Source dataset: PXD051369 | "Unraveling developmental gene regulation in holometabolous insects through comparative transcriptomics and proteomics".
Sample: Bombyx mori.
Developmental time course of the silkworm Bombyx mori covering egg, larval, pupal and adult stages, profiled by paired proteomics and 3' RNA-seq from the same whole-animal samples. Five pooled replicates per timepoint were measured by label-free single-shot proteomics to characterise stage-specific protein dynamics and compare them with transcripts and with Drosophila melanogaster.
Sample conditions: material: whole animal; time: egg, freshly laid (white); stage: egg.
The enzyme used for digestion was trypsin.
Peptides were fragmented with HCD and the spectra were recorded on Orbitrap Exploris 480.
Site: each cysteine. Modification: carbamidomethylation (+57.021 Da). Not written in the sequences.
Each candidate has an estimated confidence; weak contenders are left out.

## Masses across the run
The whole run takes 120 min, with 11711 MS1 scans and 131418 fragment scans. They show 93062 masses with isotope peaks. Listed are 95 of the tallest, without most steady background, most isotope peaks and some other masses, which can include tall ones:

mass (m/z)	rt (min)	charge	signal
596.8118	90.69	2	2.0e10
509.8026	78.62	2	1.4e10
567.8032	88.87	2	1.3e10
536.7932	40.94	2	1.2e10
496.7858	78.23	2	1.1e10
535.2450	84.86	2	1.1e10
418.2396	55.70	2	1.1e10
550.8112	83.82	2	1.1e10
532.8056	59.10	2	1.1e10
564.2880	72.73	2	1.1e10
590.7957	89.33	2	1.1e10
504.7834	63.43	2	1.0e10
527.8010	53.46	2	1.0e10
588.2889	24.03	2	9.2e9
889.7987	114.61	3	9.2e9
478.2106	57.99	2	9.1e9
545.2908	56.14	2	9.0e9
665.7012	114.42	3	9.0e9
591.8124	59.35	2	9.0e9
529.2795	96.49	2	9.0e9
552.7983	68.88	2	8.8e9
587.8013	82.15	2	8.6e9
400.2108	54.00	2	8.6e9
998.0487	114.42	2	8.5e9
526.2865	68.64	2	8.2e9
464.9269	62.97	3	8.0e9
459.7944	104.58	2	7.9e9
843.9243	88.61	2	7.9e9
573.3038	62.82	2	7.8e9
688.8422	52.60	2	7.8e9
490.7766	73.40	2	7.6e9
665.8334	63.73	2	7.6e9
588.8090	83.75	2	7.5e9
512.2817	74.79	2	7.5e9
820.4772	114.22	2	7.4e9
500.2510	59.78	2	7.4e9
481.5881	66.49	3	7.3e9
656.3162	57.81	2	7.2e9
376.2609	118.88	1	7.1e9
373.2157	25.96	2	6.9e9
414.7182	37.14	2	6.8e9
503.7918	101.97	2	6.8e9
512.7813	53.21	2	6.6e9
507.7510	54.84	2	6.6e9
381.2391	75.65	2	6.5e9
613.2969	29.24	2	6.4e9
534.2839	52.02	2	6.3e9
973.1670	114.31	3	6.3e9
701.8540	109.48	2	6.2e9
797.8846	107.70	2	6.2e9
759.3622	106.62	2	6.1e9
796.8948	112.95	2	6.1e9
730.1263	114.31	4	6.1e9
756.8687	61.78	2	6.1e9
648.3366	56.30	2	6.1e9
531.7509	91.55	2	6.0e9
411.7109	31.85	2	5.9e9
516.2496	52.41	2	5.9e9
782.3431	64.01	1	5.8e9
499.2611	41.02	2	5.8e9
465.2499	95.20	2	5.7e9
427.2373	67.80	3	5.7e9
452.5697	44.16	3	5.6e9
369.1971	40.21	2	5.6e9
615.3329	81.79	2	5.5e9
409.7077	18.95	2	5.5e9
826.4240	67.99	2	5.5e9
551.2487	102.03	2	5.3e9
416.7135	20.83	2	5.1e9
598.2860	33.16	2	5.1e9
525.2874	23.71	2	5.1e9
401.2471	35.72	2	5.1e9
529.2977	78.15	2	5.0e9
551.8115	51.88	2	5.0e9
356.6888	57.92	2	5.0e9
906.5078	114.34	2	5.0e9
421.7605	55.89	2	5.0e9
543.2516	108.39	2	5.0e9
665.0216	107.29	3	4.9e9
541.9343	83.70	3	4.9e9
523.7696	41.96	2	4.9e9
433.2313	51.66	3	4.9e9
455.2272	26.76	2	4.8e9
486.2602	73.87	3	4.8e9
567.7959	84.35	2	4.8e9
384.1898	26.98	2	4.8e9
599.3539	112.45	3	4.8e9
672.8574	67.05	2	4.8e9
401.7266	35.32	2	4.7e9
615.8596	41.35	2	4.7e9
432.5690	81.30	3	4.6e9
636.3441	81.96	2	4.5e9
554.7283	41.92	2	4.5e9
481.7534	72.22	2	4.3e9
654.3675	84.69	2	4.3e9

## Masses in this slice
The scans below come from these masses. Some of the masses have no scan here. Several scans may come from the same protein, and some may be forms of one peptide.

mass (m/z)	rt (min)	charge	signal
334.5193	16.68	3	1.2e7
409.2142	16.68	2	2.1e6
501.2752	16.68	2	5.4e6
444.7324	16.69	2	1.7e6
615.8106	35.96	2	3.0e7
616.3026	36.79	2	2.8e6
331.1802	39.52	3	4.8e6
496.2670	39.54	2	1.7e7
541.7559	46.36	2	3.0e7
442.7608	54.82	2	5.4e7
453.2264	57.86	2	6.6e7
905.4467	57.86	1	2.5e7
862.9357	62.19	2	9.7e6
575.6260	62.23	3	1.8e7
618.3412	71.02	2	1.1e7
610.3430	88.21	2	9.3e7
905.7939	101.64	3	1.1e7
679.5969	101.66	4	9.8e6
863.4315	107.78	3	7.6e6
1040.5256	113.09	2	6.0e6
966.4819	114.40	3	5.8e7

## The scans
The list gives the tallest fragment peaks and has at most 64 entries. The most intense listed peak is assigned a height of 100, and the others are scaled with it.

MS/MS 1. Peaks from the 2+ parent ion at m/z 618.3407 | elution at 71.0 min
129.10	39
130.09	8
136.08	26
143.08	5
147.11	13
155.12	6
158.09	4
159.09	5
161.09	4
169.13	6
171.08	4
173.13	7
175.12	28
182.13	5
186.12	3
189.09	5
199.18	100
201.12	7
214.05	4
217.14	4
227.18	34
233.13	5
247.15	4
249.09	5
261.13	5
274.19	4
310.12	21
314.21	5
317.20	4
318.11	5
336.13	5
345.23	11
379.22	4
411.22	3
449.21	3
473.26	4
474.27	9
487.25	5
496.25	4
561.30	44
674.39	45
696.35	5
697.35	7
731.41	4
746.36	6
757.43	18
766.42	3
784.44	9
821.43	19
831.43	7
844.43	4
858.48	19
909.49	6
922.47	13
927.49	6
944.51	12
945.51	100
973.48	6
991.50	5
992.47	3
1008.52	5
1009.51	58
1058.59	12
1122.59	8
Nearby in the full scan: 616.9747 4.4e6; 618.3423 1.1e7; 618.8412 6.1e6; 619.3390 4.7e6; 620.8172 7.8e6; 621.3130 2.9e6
Sequence: ILSTM[Oxidation]LSEAVR
Probability: 99%
Other possibilities: none in contention
Protein: Trifunctional enzyme subunit alpha, mitochondrial (692820, Q2F686)
Fragment ions: 158.09 y1-17 | 161.09 int ST-28 | 171.08 int ST-18 | 173.13 int LS-28 | 175.12 y1 | 189.09 int ST | 199.18 a2 | 201.12 int LS | 227.18 b2 | 233.13 int M[Oxidation]L-28 | 249.09 int TM[Oxidation] | 261.13 int M[Oxidation]L | 274.19 y2 | 314.21 b3 | 318.11 int STM[Oxidation]-18 | 336.13 int STM[Oxidation] | 345.23 y3 | 379.22 y7-64(2+) | 411.22 y7(2+) | 449.21 int LSTM[Oxidation] | 474.27 y4 | 496.25 y9-18(2+) | 561.30 y5 | 674.39 y6 | 757.43 y7-64 | 821.43 y7 | 858.48 y8-64 | 922.47 y8 | 945.51 y9-64 | 991.50 y9-18 | 992.47 y9-17 | 1009.51 y9 | 1058.59 y10-64 | 1122.59 y10

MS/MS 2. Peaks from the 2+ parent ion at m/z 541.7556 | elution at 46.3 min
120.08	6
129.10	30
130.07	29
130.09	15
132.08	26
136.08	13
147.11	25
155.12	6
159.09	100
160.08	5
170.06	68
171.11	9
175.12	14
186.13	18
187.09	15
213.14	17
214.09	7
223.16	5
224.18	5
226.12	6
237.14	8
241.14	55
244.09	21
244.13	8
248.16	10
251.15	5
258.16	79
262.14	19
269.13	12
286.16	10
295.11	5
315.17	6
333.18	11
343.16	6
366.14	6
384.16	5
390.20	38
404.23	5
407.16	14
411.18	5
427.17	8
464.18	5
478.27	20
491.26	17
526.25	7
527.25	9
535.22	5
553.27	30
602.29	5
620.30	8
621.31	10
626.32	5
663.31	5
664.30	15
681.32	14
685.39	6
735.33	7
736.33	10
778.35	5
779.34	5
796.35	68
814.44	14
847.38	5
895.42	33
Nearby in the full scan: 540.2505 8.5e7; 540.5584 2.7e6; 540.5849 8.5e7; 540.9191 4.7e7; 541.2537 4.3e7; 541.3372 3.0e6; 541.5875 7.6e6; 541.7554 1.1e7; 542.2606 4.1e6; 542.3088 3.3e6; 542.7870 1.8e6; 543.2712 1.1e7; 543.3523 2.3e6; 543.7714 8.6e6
Sequence: WVDQYGADK via the M+1 peak
Probability: 99%
Other possibilities: none in contention
Protein: Trifunctional enzyme subunit alpha, mitochondrial (692820, Q2F686)
Fragment ions: 129.10 y1-18 | 130.09 y1-17 | 136.08 imm(Y) | 147.11 y1 | 159.09 imm(W) | 187.09 y4-17(2+) | 244.09 int DQ | 244.13 y2-18 | 258.16 a2 | 262.14 y2 | 286.16 b2 | 315.17 y3-18 | 333.18 y3 | 343.16 int VDQ | 390.20 y4 | 407.16 int DQY | 464.18 int DQYG | 553.27 y5 | 663.31 y6-18 | 664.30 y6-17 | 681.32 y6 | 778.35 y7-18 | 796.35 y7 | 895.42 y8

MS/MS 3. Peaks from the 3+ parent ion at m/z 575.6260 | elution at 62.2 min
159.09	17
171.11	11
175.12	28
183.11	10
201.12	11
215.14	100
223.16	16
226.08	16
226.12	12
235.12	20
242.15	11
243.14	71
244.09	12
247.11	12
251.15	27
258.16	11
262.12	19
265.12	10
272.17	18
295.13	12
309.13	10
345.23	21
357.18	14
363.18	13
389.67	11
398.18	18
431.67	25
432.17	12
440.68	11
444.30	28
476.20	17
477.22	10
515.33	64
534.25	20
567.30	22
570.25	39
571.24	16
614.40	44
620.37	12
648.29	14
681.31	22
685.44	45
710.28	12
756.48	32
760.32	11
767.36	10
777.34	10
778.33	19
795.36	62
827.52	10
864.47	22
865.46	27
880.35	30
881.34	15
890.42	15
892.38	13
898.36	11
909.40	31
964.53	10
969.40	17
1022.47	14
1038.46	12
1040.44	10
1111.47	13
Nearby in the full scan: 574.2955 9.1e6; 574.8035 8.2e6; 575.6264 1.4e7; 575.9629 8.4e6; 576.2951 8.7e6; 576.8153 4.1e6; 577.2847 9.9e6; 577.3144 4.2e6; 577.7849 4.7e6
Sequence: HPGTSDDTSAAAVAVGLR
Probability: 99%
Other possibilities: none in contention
Protein: Trifunctional enzyme subunit alpha, mitochondrial (692820, Q2F686)
Fragment ions: 175.12 y1 | 235.12 b2 | 242.15 int AAV | 345.23 y3 | 440.68 b9-18(2+) | 444.30 y4 | 476.20 b10-18(2+) | 515.33 y5 | 614.40 y6 | 685.44 y7 | 710.28 b7 | 756.48 y8 | 827.52 y9 | 880.35 b9-18 | 898.36 b9 | 969.40 b10 | 1040.44 b11 | 1111.47 b12

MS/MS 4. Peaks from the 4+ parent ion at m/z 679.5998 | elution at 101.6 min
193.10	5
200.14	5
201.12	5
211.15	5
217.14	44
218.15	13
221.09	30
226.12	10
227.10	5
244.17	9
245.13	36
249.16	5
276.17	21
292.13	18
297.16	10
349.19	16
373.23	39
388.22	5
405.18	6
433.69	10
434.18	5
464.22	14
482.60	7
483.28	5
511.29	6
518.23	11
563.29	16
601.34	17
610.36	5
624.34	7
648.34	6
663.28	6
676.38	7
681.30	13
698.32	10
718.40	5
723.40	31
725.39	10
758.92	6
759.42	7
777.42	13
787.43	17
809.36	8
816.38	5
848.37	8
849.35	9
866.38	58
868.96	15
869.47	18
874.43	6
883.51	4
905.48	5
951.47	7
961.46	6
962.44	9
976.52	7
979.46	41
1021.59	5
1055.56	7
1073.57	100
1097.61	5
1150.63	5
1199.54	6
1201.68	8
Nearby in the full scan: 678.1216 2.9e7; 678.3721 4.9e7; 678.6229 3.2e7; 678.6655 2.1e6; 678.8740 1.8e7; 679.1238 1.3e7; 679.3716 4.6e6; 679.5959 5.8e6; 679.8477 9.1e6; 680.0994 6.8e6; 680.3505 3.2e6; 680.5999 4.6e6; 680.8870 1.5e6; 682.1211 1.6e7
Sequence: KMEEYQGLYGAPFKPAQTLVDMAK
Probability: 99%
Other possibilities: none in contention
Protein: Trifunctional enzyme subunit alpha, mitochondrial (692820, Q2F686)
Fragment ions: 193.10 int YG-28 | 200.14 y2-18 | 201.12 y2-17 | 217.14 int PF-28 | 218.15 y2 | 221.09 int YG | 226.12 int GAP | 245.13 int PF | 276.17 int FK | 292.13 int YQ | 297.16 int PAQ | 349.19 y3 | 373.23 int PFK | 405.18 b6(2+) | 433.69 b7(2+) | 464.22 y4 | 482.60 y13(3+) | 511.29 int PAQTL | 518.23 b4 | 563.29 y5 | 601.34 y11(2+) | 610.36 int PAQTLV | 663.28 b5-18 | 676.38 y6 | 681.30 b5 | 723.40 y13(2+) | 758.92 y14(2+) | 759.42 y7-18 | 777.42 y7 | 787.43 y15(2+) | 809.36 b6 | 848.37 b7-18 | 849.35 b7-17 | 866.38 b7 | 868.96 y16(2+) | 869.47 y16(2+) M+1 | 905.48 y8 | 951.47 a8 | 961.46 b8-18 | 962.44 b8-17 | 976.52 y9 | 979.46 b8 | 1055.56 y10-18 | 1073.57 y10 | 1199.54 b10 | 1201.68 y11

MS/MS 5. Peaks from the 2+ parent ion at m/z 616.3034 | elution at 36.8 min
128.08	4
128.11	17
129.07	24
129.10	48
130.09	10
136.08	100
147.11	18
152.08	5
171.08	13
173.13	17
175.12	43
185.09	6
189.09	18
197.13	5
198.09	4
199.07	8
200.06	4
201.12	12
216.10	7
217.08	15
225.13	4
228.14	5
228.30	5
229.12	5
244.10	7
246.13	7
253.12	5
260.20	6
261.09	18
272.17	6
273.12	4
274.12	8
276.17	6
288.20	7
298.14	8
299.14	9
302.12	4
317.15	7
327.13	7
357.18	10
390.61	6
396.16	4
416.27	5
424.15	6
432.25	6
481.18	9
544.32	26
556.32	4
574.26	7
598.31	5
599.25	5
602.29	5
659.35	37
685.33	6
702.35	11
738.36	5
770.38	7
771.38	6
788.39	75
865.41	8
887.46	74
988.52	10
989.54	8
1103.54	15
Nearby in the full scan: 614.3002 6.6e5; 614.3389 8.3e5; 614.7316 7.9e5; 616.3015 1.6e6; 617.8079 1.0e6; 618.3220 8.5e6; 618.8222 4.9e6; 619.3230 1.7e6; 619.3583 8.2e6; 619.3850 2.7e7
Sequence: GAN[Deamidated]TVEDQQLR
Probability: 99%
Other possibilities: none in contention
Protein: Trifunctional enzyme subunit alpha, mitochondrial (692820, Q2F686)
Fragment ions: 129.07 b2 | 173.13 int TV-28 | 175.12 y1 | 189.09 int N[Deamidated]T-28 | 199.07 int N[Deamidated]T-18 | 201.12 int TV | 216.10 a3 | 217.08 int N[Deamidated]T | 229.12 int VE | 244.10 b3 | 288.20 y2 | 327.13 b4-18 | 416.27 y3 | 544.32 y4 | 659.35 y5 | 770.38 y6-18 | 788.39 y6 | 887.46 y7 | 988.52 y8 | 1103.54 y9

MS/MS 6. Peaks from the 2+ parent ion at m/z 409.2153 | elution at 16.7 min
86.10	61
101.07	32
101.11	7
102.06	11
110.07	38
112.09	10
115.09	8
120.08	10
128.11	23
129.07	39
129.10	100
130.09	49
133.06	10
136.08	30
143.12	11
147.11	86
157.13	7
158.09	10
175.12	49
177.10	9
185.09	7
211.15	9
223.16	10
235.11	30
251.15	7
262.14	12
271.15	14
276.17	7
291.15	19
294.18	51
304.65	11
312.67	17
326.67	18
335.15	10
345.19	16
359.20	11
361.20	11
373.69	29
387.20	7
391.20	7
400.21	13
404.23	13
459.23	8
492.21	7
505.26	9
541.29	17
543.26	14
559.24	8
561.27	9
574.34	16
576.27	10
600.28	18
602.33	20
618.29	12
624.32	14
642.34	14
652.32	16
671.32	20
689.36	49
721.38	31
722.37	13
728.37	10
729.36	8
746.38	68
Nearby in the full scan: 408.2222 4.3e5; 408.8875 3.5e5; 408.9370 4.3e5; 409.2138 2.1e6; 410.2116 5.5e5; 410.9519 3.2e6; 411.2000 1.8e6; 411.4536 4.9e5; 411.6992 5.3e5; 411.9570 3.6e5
Sequence: AGSSRPDK
Probability: 99%
Other possibilities: none in contention
Protein: Trifunctional enzyme subunit alpha, mitochondrial (692820, Q2F686)
Fragment ions: 101.07 a2 | 101.11 imm(K) | 112.09 imm(R-17) | 129.07 b2 | 129.10 y1-18 | 130.09 y1-17 | 147.11 y1 | 262.14 y2 | 345.19 y6(2+) | 359.20 y3 | 373.69 y7(2+) | 400.21 prec-18(2+) | 459.23 b5 | 602.33 y5 | 671.32 b7 | 689.36 y6 | 728.37 y7-18 | 729.36 y7-17 | 746.38 y7

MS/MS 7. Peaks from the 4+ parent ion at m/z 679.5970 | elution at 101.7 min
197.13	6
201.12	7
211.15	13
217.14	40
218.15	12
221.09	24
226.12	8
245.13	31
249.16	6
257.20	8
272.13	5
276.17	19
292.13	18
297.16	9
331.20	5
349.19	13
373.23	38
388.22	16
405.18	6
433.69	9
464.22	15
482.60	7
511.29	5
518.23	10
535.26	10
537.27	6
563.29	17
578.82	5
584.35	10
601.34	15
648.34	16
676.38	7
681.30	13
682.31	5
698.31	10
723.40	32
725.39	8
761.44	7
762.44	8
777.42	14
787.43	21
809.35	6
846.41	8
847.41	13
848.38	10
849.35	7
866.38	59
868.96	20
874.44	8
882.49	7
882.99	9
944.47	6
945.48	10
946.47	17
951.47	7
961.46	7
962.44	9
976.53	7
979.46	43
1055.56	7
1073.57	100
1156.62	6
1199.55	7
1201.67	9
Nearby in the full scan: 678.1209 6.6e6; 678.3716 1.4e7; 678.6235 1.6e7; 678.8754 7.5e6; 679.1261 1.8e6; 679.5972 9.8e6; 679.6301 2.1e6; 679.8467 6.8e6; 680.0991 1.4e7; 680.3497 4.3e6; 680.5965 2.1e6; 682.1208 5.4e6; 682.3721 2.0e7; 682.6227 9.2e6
Same precursor as scan 4 and at about the same time. Recurring here: that scan's y7, y10, y11, y11(2+), y13(2+), y13(3+), y15(2+) and y16(2+).
Sequence: KMEEYQGLYGAPFKPAQTLVDMAK
Probability: 99%
Other possibilities: none in contention
Protein: Trifunctional enzyme subunit alpha, mitochondrial (692820, Q2F686)
Fragment ions: 201.12 y2-17 | 217.14 int PF-28 | 218.15 y2 | 221.09 int YG | 226.12 int GAP | 245.13 int PF | 276.17 int FK | 292.13 int YQ | 297.16 int PAQ | 349.19 y3 | 373.23 int PFK | 405.18 b6(2+) | 433.69 b7(2+) | 464.22 y4 | 482.60 y13(3+) | 511.29 int PAQTL | 518.23 b4 | 563.29 y5 | 601.34 y11(2+) | 676.38 y6 | 681.30 b5 | 723.40 y13(2+) | 777.42 y7 | 787.43 y15(2+) | 809.35 b6 | 849.35 b7-17 | 866.38 b7 | 868.96 y16(2+) | 951.47 a8 | 962.44 b8-17 | 979.46 b8 | 1055.56 y10-18 | 1073.57 y10 | 1199.55 b10 | 1201.67 y11
Probably co-isolated: KKPVALLM[Oxidation]HGLLGSADDWLLM[Oxidation]GPSK [z=4] - 257.20 b2 | 331.20 y3 | 388.22 y4 | 535.26 y5 | 648.34 y6

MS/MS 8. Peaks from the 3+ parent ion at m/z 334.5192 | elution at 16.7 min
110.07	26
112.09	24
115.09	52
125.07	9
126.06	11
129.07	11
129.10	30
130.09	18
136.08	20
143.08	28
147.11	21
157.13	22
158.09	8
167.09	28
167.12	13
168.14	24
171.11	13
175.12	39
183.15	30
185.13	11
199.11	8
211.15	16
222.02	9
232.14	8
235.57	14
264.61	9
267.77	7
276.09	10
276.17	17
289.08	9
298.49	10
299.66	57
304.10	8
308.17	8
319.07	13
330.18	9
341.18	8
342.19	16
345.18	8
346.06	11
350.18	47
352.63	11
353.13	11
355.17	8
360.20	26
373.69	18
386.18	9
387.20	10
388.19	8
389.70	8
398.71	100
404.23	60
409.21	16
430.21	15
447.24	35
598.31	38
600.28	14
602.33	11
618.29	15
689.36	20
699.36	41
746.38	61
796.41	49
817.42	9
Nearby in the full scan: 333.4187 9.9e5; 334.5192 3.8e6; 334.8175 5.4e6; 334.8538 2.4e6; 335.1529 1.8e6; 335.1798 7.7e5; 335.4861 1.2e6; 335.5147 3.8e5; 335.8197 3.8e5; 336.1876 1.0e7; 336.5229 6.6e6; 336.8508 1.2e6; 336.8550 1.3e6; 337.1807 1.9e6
Relative to scan 6, this peptide measures about 184.12 Da heavier. The two peak together, so the shorter may have broken off the longer in the ion source. Shared peaks include that scan's y1, y5, y6, y6(2+), y7 and y7(2+).
Sequence: IAAGSSRPDK
Probability: 99%
Other possibilities: none in contention
Protein: Trifunctional enzyme subunit alpha, mitochondrial (692820, Q2F686)
Fragment ions: 112.09 imm(R-17) | 129.10 y1-18 | 130.09 y1-17 | 147.11 y1 | 157.13 a2 | 167.12 b2-18 | 185.13 b2 | 341.18 y3-18 | 345.18 y6(2+) | 373.69 y7(2+) | 409.21 y8(2+) | 602.33 y5 | 689.36 y6 | 746.38 y7 | 817.42 y8

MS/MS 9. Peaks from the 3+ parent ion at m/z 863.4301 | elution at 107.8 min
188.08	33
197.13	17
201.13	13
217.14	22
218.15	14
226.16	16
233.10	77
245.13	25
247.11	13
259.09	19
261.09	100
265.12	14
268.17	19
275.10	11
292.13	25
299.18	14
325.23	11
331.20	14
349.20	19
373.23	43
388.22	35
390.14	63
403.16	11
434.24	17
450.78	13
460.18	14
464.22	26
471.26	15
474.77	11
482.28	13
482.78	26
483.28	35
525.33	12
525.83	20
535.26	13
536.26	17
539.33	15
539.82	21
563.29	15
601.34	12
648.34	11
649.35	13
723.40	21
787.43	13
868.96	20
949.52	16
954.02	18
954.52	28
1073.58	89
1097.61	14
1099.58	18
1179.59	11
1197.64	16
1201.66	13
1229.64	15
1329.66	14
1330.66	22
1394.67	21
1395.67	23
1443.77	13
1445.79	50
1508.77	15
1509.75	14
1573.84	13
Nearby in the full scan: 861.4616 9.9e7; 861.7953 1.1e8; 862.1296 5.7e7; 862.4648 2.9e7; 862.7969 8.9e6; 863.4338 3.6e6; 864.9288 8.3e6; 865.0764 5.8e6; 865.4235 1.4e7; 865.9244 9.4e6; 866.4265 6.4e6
Sequence: MEEYQGLYGAPFKPAQTLVDMAK via the M+1 peak
Probability: 99%
Other possibilities: none in contention
Protein: Trifunctional enzyme subunit alpha, mitochondrial (692820, Q2F686)
Fragment ions: 201.13 y2-17 | 217.14 int PF-28 | 218.15 y2 | 226.16 int KP | 233.10 a2 | 245.13 int PF | 259.09 int EE | 261.09 b2 | 292.13 int YQ | 299.18 int QGL | 349.20 y3 | 373.23 int PFK | 390.14 b3 | 464.22 y4 | 563.29 y5 | 601.34 y11(2+) | 723.40 y13(2+) | 787.43 y15(2+) | 868.96 y16(2+) | 954.02 y18(2+) | 954.52 y18(2+) M+1 | 1073.58 y10 | 1099.58 y20(2+) | 1201.66 y11 | 1445.79 y13 | 1573.84 y15

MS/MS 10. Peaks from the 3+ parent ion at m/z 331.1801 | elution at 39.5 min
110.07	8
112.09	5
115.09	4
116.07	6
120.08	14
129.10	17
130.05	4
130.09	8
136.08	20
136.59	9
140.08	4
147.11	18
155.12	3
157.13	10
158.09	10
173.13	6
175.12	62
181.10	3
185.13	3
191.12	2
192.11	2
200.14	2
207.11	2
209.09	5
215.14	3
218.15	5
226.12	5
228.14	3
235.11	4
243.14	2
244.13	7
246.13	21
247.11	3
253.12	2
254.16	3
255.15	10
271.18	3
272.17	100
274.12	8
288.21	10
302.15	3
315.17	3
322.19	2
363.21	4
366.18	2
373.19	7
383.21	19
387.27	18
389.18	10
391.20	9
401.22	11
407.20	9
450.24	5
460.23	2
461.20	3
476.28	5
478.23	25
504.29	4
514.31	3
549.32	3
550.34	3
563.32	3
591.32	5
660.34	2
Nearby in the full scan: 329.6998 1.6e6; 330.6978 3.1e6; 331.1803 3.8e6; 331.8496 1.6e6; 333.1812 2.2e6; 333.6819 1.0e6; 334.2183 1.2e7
Sequence: DKYALEPR
Probability: 99%
Other possibilities: none in contention
Protein: Trifunctional enzyme subunit alpha, mitochondrial (692820, Q2F686)
Fragment ions: 112.09 imm(R-17) | 136.08 imm(Y) | 136.59 y2(2+) | 157.13 int AL-28 | 158.09 y1-17 | 175.12 y1 | 185.13 int AL | 192.11 y3-18(2+) | 207.11 int YA-28 | 215.14 int LE-28 | 226.12 b2-18 | 235.11 int YA | 243.14 int LE | 244.13 b2 | 254.16 y2-18 | 255.15 y2-17 | 272.17 y2 | 363.21 int KYA | 383.21 y3-18 | 389.18 b3-18 | 401.22 y3 | 407.20 b3 | 450.24 a4 | 460.23 b4-18 | 461.20 b4-17 | 478.23 b4 | 514.31 y4 | 563.32 a5 | 591.32 b5

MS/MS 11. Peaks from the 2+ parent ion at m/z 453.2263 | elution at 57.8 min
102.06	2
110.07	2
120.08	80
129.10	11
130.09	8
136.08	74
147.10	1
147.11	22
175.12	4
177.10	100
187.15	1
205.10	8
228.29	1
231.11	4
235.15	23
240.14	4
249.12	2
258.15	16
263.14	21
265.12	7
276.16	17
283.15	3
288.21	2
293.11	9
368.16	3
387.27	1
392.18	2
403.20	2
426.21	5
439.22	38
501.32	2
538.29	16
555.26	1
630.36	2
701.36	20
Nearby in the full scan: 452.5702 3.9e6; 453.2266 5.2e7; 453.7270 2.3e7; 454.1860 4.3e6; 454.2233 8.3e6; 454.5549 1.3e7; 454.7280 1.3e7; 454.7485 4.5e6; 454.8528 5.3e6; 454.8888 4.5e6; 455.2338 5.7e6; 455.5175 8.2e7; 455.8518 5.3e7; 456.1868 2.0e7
Sequence: GFYVYEK
Probability: 99%
Other possibilities: none in contention
Protein: Trifunctional enzyme subunit alpha, mitochondrial (692820, Q2F686)
Fragment ions: 102.06 imm(E) | 120.08 imm(F) | 129.10 y1-18 | 130.09 y1-17 | 136.08 imm(Y) | 147.11 y1 | 177.10 a2 | 205.10 b2 | 235.15 int YV-28 | 258.15 y2-18 | 263.14 int YV | 265.12 int YE-28 | 276.16 y2 | 293.11 int YE | 368.16 b3 | 392.18 int VYE | 426.21 int YVY | 439.22 y3 | 538.29 y4 | 701.36 y5

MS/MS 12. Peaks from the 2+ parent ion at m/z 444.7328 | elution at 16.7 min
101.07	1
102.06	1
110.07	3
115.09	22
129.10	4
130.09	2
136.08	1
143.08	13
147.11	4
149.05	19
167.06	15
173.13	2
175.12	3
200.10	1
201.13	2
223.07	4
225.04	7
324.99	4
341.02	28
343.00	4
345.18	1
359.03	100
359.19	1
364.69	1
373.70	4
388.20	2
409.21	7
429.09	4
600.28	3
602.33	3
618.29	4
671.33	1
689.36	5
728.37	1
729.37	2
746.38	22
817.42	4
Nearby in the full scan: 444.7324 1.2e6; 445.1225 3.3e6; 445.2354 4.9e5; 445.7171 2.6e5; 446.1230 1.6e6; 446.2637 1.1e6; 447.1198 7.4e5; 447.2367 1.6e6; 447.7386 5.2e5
Compared with scan 6, this peptide measures about 71.03 Da heavier. The two peak together, so the shorter may have broken off the longer in the ion source. Shared peaks include that scan's y1, y3, y5, y6, y6(2+), y7 and y7(2+). Shifted by that mass: scan 6's b2 to 200.10 (b3 here).
Sequence: AAGSSRPDK
Probability: 99%
Other possibilities: none in contention
Protein: Trifunctional enzyme subunit alpha, mitochondrial (692820, Q2F686)
Fragment ions: 115.09 a2 | 129.10 y1-18 | 130.09 y1-17 | 143.08 b2 | 147.11 y1 | 200.10 b3 | 345.18 y6(2+) | 359.19 y3 | 364.69 y7-18(2+) | 373.70 y7(2+) | 388.20 int GSSR | 409.21 y8(2+) | 602.33 y5 | 689.36 y6 | 728.37 y7-18 | 746.38 y7 | 817.42 y8

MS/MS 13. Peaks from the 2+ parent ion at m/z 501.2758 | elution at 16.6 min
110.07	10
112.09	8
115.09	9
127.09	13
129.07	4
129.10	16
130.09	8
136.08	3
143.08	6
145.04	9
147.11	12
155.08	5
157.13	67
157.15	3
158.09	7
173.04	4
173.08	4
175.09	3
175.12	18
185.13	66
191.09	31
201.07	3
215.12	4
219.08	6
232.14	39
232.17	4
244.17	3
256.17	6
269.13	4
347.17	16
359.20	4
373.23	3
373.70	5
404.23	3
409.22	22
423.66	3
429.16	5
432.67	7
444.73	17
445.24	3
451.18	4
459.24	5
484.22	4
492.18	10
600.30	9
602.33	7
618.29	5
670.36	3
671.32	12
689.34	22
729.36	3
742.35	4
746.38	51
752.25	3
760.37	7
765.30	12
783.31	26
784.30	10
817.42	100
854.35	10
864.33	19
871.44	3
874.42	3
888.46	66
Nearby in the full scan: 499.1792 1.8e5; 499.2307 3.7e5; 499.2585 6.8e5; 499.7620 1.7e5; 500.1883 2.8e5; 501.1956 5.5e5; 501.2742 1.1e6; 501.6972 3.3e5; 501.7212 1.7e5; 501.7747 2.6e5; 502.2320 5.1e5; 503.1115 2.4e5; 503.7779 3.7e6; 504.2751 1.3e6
The same neutral mass as scan 8, at another charge and at about the same time. The peaks in common include scan 8's b2, y1, y5, y7, y7(2+), y8 and y8(2+).
Sequence: IAAGSSRPDK
Probability: 98%
Other possibilities: none in contention
Protein: Trifunctional enzyme subunit alpha, mitochondrial (692820, Q2F686)
Fragment ions: 112.09 imm(R-17) | 115.09 int AA-28 | 129.07 int AG | 129.10 y1-18 | 130.09 y1-17 | 143.08 int AA | 147.11 y1 | 157.13 a2 | 185.13 b2 | 256.17 b3 | 359.20 y3 | 373.70 y7(2+) | 409.22 y8(2+) | 444.73 y9(2+) | 602.33 y5 | 729.36 y7-17 | 746.38 y7 | 817.42 y8 | 888.46 y9

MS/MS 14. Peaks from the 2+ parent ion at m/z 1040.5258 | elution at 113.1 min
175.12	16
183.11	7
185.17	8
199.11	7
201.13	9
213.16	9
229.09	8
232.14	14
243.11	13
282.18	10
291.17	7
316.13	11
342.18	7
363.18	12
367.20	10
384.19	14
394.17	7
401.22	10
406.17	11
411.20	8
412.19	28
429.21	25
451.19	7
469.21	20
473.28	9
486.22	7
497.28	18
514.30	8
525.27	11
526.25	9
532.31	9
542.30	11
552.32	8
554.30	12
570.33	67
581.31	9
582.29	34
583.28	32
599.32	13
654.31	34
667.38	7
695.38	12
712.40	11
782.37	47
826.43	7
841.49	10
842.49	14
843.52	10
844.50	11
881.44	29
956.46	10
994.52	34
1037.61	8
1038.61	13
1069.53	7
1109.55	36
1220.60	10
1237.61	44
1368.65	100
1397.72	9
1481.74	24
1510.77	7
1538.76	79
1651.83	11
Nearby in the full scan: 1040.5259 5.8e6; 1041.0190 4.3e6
Sequence: ISGGNLGIMQDLVQAGYMGR
Probability: 99%
Other possibilities: none in contention
Protein: Trifunctional enzyme subunit alpha, mitochondrial (692820, Q2F686)
Fragment ions: 175.12 y1 | 183.11 b2-18 | 185.17 int LV-28 | 201.13 b2 | 213.16 int LV | 229.09 int GGN | 232.14 y2 | 316.13 int SGGN | 342.18 int GGNL | 363.18 y3 | 401.22 a5 | 411.20 b5-18 | 412.19 b5-17 | 429.21 b5 | 514.30 a6 | 525.27 b6-17 | 526.25 y4 | 542.30 b6 | 581.31 b7-18 | 582.29 b7-17 | 583.28 y5 | 599.32 b7 | 654.31 y6 | 695.38 b8-17 | 712.40 b8 | 782.37 y7 | 826.43 y15(2+) | 881.44 y8 | 994.52 y9 | 1109.55 y10 | 1237.61 y11 | 1368.65 y12 | 1481.74 y13 | 1538.76 y14 | 1651.83 y15

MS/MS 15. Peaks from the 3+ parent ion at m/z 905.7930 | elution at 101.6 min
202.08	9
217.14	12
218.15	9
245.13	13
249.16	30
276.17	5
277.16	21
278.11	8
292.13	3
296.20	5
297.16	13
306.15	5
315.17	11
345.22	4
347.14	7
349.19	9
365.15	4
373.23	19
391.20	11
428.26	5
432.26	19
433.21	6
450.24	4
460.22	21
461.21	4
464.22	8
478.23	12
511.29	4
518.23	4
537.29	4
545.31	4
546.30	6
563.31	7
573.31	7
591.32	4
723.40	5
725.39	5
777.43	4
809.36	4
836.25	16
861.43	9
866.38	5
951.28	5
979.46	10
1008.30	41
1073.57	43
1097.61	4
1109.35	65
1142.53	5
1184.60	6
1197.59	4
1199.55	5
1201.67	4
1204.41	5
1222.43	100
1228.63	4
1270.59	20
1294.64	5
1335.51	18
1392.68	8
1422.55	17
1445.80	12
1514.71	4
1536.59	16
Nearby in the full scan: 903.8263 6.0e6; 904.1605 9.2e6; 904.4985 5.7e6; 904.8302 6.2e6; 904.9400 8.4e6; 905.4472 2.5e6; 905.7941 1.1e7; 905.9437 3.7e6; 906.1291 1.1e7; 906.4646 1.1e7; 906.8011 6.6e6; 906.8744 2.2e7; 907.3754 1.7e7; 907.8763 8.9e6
Same neutral mass as scan 7, in a different charge state and at about the same time. Shared peaks include that scan's b10, y2, y3, y4, y7, y10, y11 and y13(2+).
Sequence: KMEEYQGLYGAPFKPAQTLVDMAK
Probability: 99%
Other possibilities: none in contention
Protein: Trifunctional enzyme subunit alpha, mitochondrial (692820, Q2F686)
Fragment ions: 218.15 y2 | 292.13 int YGA | 297.16 int PAQ | 349.19 y3 | 373.23 int PFK | 391.20 int GLYG | 464.22 y4 | 511.29 int PAQTL | 518.23 b4 | 537.29 y10(2+) | 723.40 y13(2+) | 777.43 y7 | 809.36 b6 | 861.43 b15-18(2+) | 866.38 b7 | 979.46 b8 | 1073.57 y10 | 1142.53 b9 | 1199.55 b10 | 1201.67 y11 | 1228.63 y22(2+) | 1270.59 b11 | 1445.80 y13 | 1514.71 b13

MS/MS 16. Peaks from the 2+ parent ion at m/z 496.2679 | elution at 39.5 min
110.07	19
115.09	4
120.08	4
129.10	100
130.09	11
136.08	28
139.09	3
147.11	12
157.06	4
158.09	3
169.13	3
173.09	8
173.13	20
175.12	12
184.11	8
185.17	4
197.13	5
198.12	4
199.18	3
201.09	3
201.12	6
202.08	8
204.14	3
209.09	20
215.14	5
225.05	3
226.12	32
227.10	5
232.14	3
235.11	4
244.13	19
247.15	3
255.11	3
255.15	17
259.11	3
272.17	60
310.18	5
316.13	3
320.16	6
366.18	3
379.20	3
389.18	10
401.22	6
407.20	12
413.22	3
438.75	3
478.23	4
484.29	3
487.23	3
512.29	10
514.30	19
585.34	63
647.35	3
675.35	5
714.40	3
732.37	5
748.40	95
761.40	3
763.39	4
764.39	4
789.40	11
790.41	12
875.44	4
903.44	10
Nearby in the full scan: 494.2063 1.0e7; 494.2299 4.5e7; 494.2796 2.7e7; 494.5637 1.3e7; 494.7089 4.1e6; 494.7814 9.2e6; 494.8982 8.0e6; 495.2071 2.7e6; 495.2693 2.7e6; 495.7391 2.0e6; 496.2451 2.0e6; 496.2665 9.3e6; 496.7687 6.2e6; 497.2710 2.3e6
Same neutral mass as scan 10, in a different charge state and at about the same time. Shared peaks include scan 10's b2, b3, b4, y1, y2, y3 and y4.
Sequence: DKYALEPR
Probability: 99%
Other possibilities: none in contention
Protein: Trifunctional enzyme subunit alpha, mitochondrial (692820, Q2F686)
Fragment ions: 136.08 imm(Y) | 158.09 y1-17 | 175.12 y1 | 226.12 b2-18 | 227.10 b2-17 | 235.11 int YA | 244.13 b2 | 255.15 y2-17 | 272.17 y2 | 379.20 a3 | 389.18 b3-18 | 401.22 y3 | 407.20 b3 | 438.75 y7(2+) | 478.23 b4 | 514.30 y4 | 585.34 y5 | 748.40 y6

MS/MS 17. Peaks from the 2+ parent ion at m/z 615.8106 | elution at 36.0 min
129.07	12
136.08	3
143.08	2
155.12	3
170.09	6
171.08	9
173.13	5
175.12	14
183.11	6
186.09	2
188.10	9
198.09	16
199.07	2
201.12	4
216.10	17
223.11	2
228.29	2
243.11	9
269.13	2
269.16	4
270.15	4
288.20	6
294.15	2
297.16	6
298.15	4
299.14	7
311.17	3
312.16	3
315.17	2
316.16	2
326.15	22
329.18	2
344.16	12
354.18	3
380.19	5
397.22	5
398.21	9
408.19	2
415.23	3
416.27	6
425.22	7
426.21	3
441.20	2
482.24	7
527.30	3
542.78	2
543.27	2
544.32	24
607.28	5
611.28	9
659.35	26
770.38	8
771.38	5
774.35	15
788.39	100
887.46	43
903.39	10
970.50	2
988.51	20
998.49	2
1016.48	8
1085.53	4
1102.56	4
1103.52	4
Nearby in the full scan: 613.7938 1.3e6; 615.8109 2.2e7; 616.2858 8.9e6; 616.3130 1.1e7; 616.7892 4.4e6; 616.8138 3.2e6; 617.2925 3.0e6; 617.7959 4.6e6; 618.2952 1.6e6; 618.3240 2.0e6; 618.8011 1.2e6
Relative to scan 5, this peptide measures about 0.99 Da lighter. Recurring here: scan 5's y1, y2, y3, y4, y5, y6, y7 and y8. Shifted by that mass: scan 5's b3 to 243.11, y9 to 1102.56.
Sequence: GANTVEDQQLR
Probability: 99%
Other possibilities: none in contention
Protein: Trifunctional enzyme subunit alpha, mitochondrial (692820, Q2F686)
Fragment ions: 129.07 b2 | 173.13 int TV-28 | 175.12 y1 | 183.11 int TV-18 | 186.09 int AN | 188.10 int NT-28 | 198.09 int NT-18 | 201.12 int TV | 216.10 int NT | 243.11 b3 | 288.20 y2 | 297.16 int NTV-18 | 315.17 int NTV | 316.16 a4 | 326.15 b4-18 | 344.16 b4 | 416.27 y3 | 425.22 b5-18 | 542.78 y9-18(2+) | 543.27 y9-17(2+) | 544.32 y4 | 659.35 y5 | 770.38 y6-18 | 788.39 y6 | 887.46 y7 | 970.50 y8-18 | 988.51 y8 | 1085.53 y9-17 | 1102.56 y9

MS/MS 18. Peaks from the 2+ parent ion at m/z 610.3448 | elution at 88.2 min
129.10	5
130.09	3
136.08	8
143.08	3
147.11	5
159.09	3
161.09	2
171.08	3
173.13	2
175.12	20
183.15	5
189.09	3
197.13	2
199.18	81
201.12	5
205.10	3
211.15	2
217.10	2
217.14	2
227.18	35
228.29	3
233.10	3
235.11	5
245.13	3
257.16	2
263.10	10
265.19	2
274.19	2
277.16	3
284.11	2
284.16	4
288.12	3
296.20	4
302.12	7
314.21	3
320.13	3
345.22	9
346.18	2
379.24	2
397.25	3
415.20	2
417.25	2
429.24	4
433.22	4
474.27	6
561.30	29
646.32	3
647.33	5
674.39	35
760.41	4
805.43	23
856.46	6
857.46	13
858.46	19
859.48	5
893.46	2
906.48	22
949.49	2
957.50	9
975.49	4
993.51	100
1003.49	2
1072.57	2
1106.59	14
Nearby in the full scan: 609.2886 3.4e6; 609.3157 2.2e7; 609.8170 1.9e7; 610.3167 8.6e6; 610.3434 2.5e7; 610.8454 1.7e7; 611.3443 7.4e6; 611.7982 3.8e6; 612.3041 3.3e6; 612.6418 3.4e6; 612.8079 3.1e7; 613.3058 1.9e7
Against scan 1, the neutral mass is about 15.99 Da lighter. The peaks in common include scan 1's b2, b3, y1, y2, y3, y4, y5 and y6. Shifted by that mass: that scan's y7 to 805.43, y8 to 906.48, y9 to 993.51, y10 to 1106.59.
Sequence: ILSTMLSEAVR
Probability: 99%
Other possibilities: none in contention
Protein: Trifunctional enzyme subunit alpha, mitochondrial (692820, Q2F686)
Fragment ions: 161.09 int ST-28 | 171.08 int ST-18 | 173.13 int LS-28 | 175.12 y1 | 189.09 int ST | 199.18 a2 | 201.12 int LS | 205.10 int TM-28 | 217.14 int ML-28 | 227.18 b2 | 233.10 int TM | 245.13 int ML | 257.16 y2-17 | 274.19 y2 | 288.12 int SEA | 296.20 b3-18 | 302.12 int STM-18 | 314.21 b3 | 320.13 int STM | 345.22 y3 | 346.18 int TML | 397.25 b4-18 | 433.22 int LSTM | 474.27 y4 | 561.30 y5 | 674.39 y6 | 805.43 y7 | 906.48 y8 | 975.49 y9-18 | 993.51 y9 | 1106.59 y10

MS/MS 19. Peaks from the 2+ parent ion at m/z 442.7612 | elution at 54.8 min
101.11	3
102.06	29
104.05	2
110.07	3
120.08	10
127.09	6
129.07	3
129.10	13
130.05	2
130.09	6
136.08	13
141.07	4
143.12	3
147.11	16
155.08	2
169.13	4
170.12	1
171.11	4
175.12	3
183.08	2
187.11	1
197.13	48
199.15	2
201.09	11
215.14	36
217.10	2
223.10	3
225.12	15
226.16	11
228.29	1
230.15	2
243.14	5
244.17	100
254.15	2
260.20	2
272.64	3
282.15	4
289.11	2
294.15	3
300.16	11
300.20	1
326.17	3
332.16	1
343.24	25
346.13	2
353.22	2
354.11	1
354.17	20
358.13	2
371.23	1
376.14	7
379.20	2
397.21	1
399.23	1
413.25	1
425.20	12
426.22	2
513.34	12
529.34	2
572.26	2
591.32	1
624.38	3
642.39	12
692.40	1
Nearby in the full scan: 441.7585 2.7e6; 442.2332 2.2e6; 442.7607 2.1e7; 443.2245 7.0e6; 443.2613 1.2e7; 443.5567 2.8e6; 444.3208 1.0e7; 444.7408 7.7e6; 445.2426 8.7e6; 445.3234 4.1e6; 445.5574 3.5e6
Sequence: ELEAVVPK
Probability: 85%
Other possibilities: none of these (15%)
Protein: Trifunctional enzyme subunit alpha, mitochondrial (692820, Q2F686)
Fragment ions: 101.11 imm(K) | 102.06 a1 | 129.10 y1-18 | 130.09 y1-17 | 143.12 int AV-28 | 147.11 y1 | 169.13 int VP-28 | 171.11 int AV | 183.08 int EA-18 | 197.13 int VP | 199.15 int VV | 201.09 int EA | 215.14 a2 | 225.12 b2-18 | 226.16 y2-18 | 243.14 b2 | 244.17 y2 | 282.15 int EAV-18 | 300.16 int EAV | 343.24 y3 | 354.17 b3-18 | 399.23 int EAVV | 425.20 b4-18 | 513.34 y5 | 624.38 y6-18 | 642.39 y6

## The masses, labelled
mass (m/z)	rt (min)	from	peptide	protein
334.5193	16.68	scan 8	IAAGSSRPDK	Trifunctional enzyme subunit alpha, mitochondrial (Q2F686)
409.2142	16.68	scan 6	AGSSRPDK	Trifunctional enzyme subunit alpha, mitochondrial (Q2F686)
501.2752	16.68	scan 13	IAAGSSRPDK	Trifunctional enzyme subunit alpha, mitochondrial (Q2F686)
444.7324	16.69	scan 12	AAGSSRPDK	Trifunctional enzyme subunit alpha, mitochondrial (Q2F686)
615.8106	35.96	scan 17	GANTVEDQQLR	Trifunctional enzyme subunit alpha, mitochondrial (Q2F686)
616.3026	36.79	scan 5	GAN[Deamidated]TVEDQQLR	Trifunctional enzyme subunit alpha, mitochondrial (Q2F686)
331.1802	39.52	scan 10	DKYALEPR	Trifunctional enzyme subunit alpha, mitochondrial (Q2F686)
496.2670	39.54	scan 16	DKYALEPR	Trifunctional enzyme subunit alpha, mitochondrial (Q2F686)
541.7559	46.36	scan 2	WVDQYGADK via the M+1 peak	Trifunctional enzyme subunit alpha, mitochondrial (Q2F686)
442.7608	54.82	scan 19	ELEAVVPK	Trifunctional enzyme subunit alpha, mitochondrial (Q2F686)
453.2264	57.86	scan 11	GFYVYEK	Trifunctional enzyme subunit alpha, mitochondrial (Q2F686)
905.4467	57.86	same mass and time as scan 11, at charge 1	GFYVYEK	Trifunctional enzyme subunit alpha, mitochondrial (Q2F686)
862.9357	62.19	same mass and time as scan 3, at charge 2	HPGTSDDTSAAAVAVGLR	Trifunctional enzyme subunit alpha, mitochondrial (Q2F686)
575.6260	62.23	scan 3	HPGTSDDTSAAAVAVGLR	Trifunctional enzyme subunit alpha, mitochondrial (Q2F686)
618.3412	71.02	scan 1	ILSTM[Oxidation]LSEAVR	Trifunctional enzyme subunit alpha, mitochondrial (Q2F686)
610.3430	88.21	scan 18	ILSTMLSEAVR	Trifunctional enzyme subunit alpha, mitochondrial (Q2F686)
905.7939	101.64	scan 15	KMEEYQGLYGAPFKPAQTLVDMAK	Trifunctional enzyme subunit alpha, mitochondrial (Q2F686)
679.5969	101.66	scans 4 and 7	KMEEYQGLYGAPFKPAQTLVDMAK	Trifunctional enzyme subunit alpha, mitochondrial (Q2F686)
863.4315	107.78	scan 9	MEEYQGLYGAPFKPAQTLVDMAK via the M+1 peak	Trifunctional enzyme subunit alpha, mitochondrial (Q2F686)
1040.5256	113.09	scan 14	ISGGNLGIMQDLVQAGYMGR	Trifunctional enzyme subunit alpha, mitochondrial (Q2F686)
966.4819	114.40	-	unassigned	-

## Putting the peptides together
- Scans 1, 2, 3, 4, 5, 6, 7, 8, 9, 10, 11, 12, 13, 14, 15, 16, 17, 18 and 19: 13 peptides of Trifunctional enzyme subunit alpha, mitochondrial (692820, Q2F686). These scans cover residues 459-466, 482-491, 512-529, 548-558, 609-628, 633-639, 656-674, 718-726 and 730-753 of its 762 residues.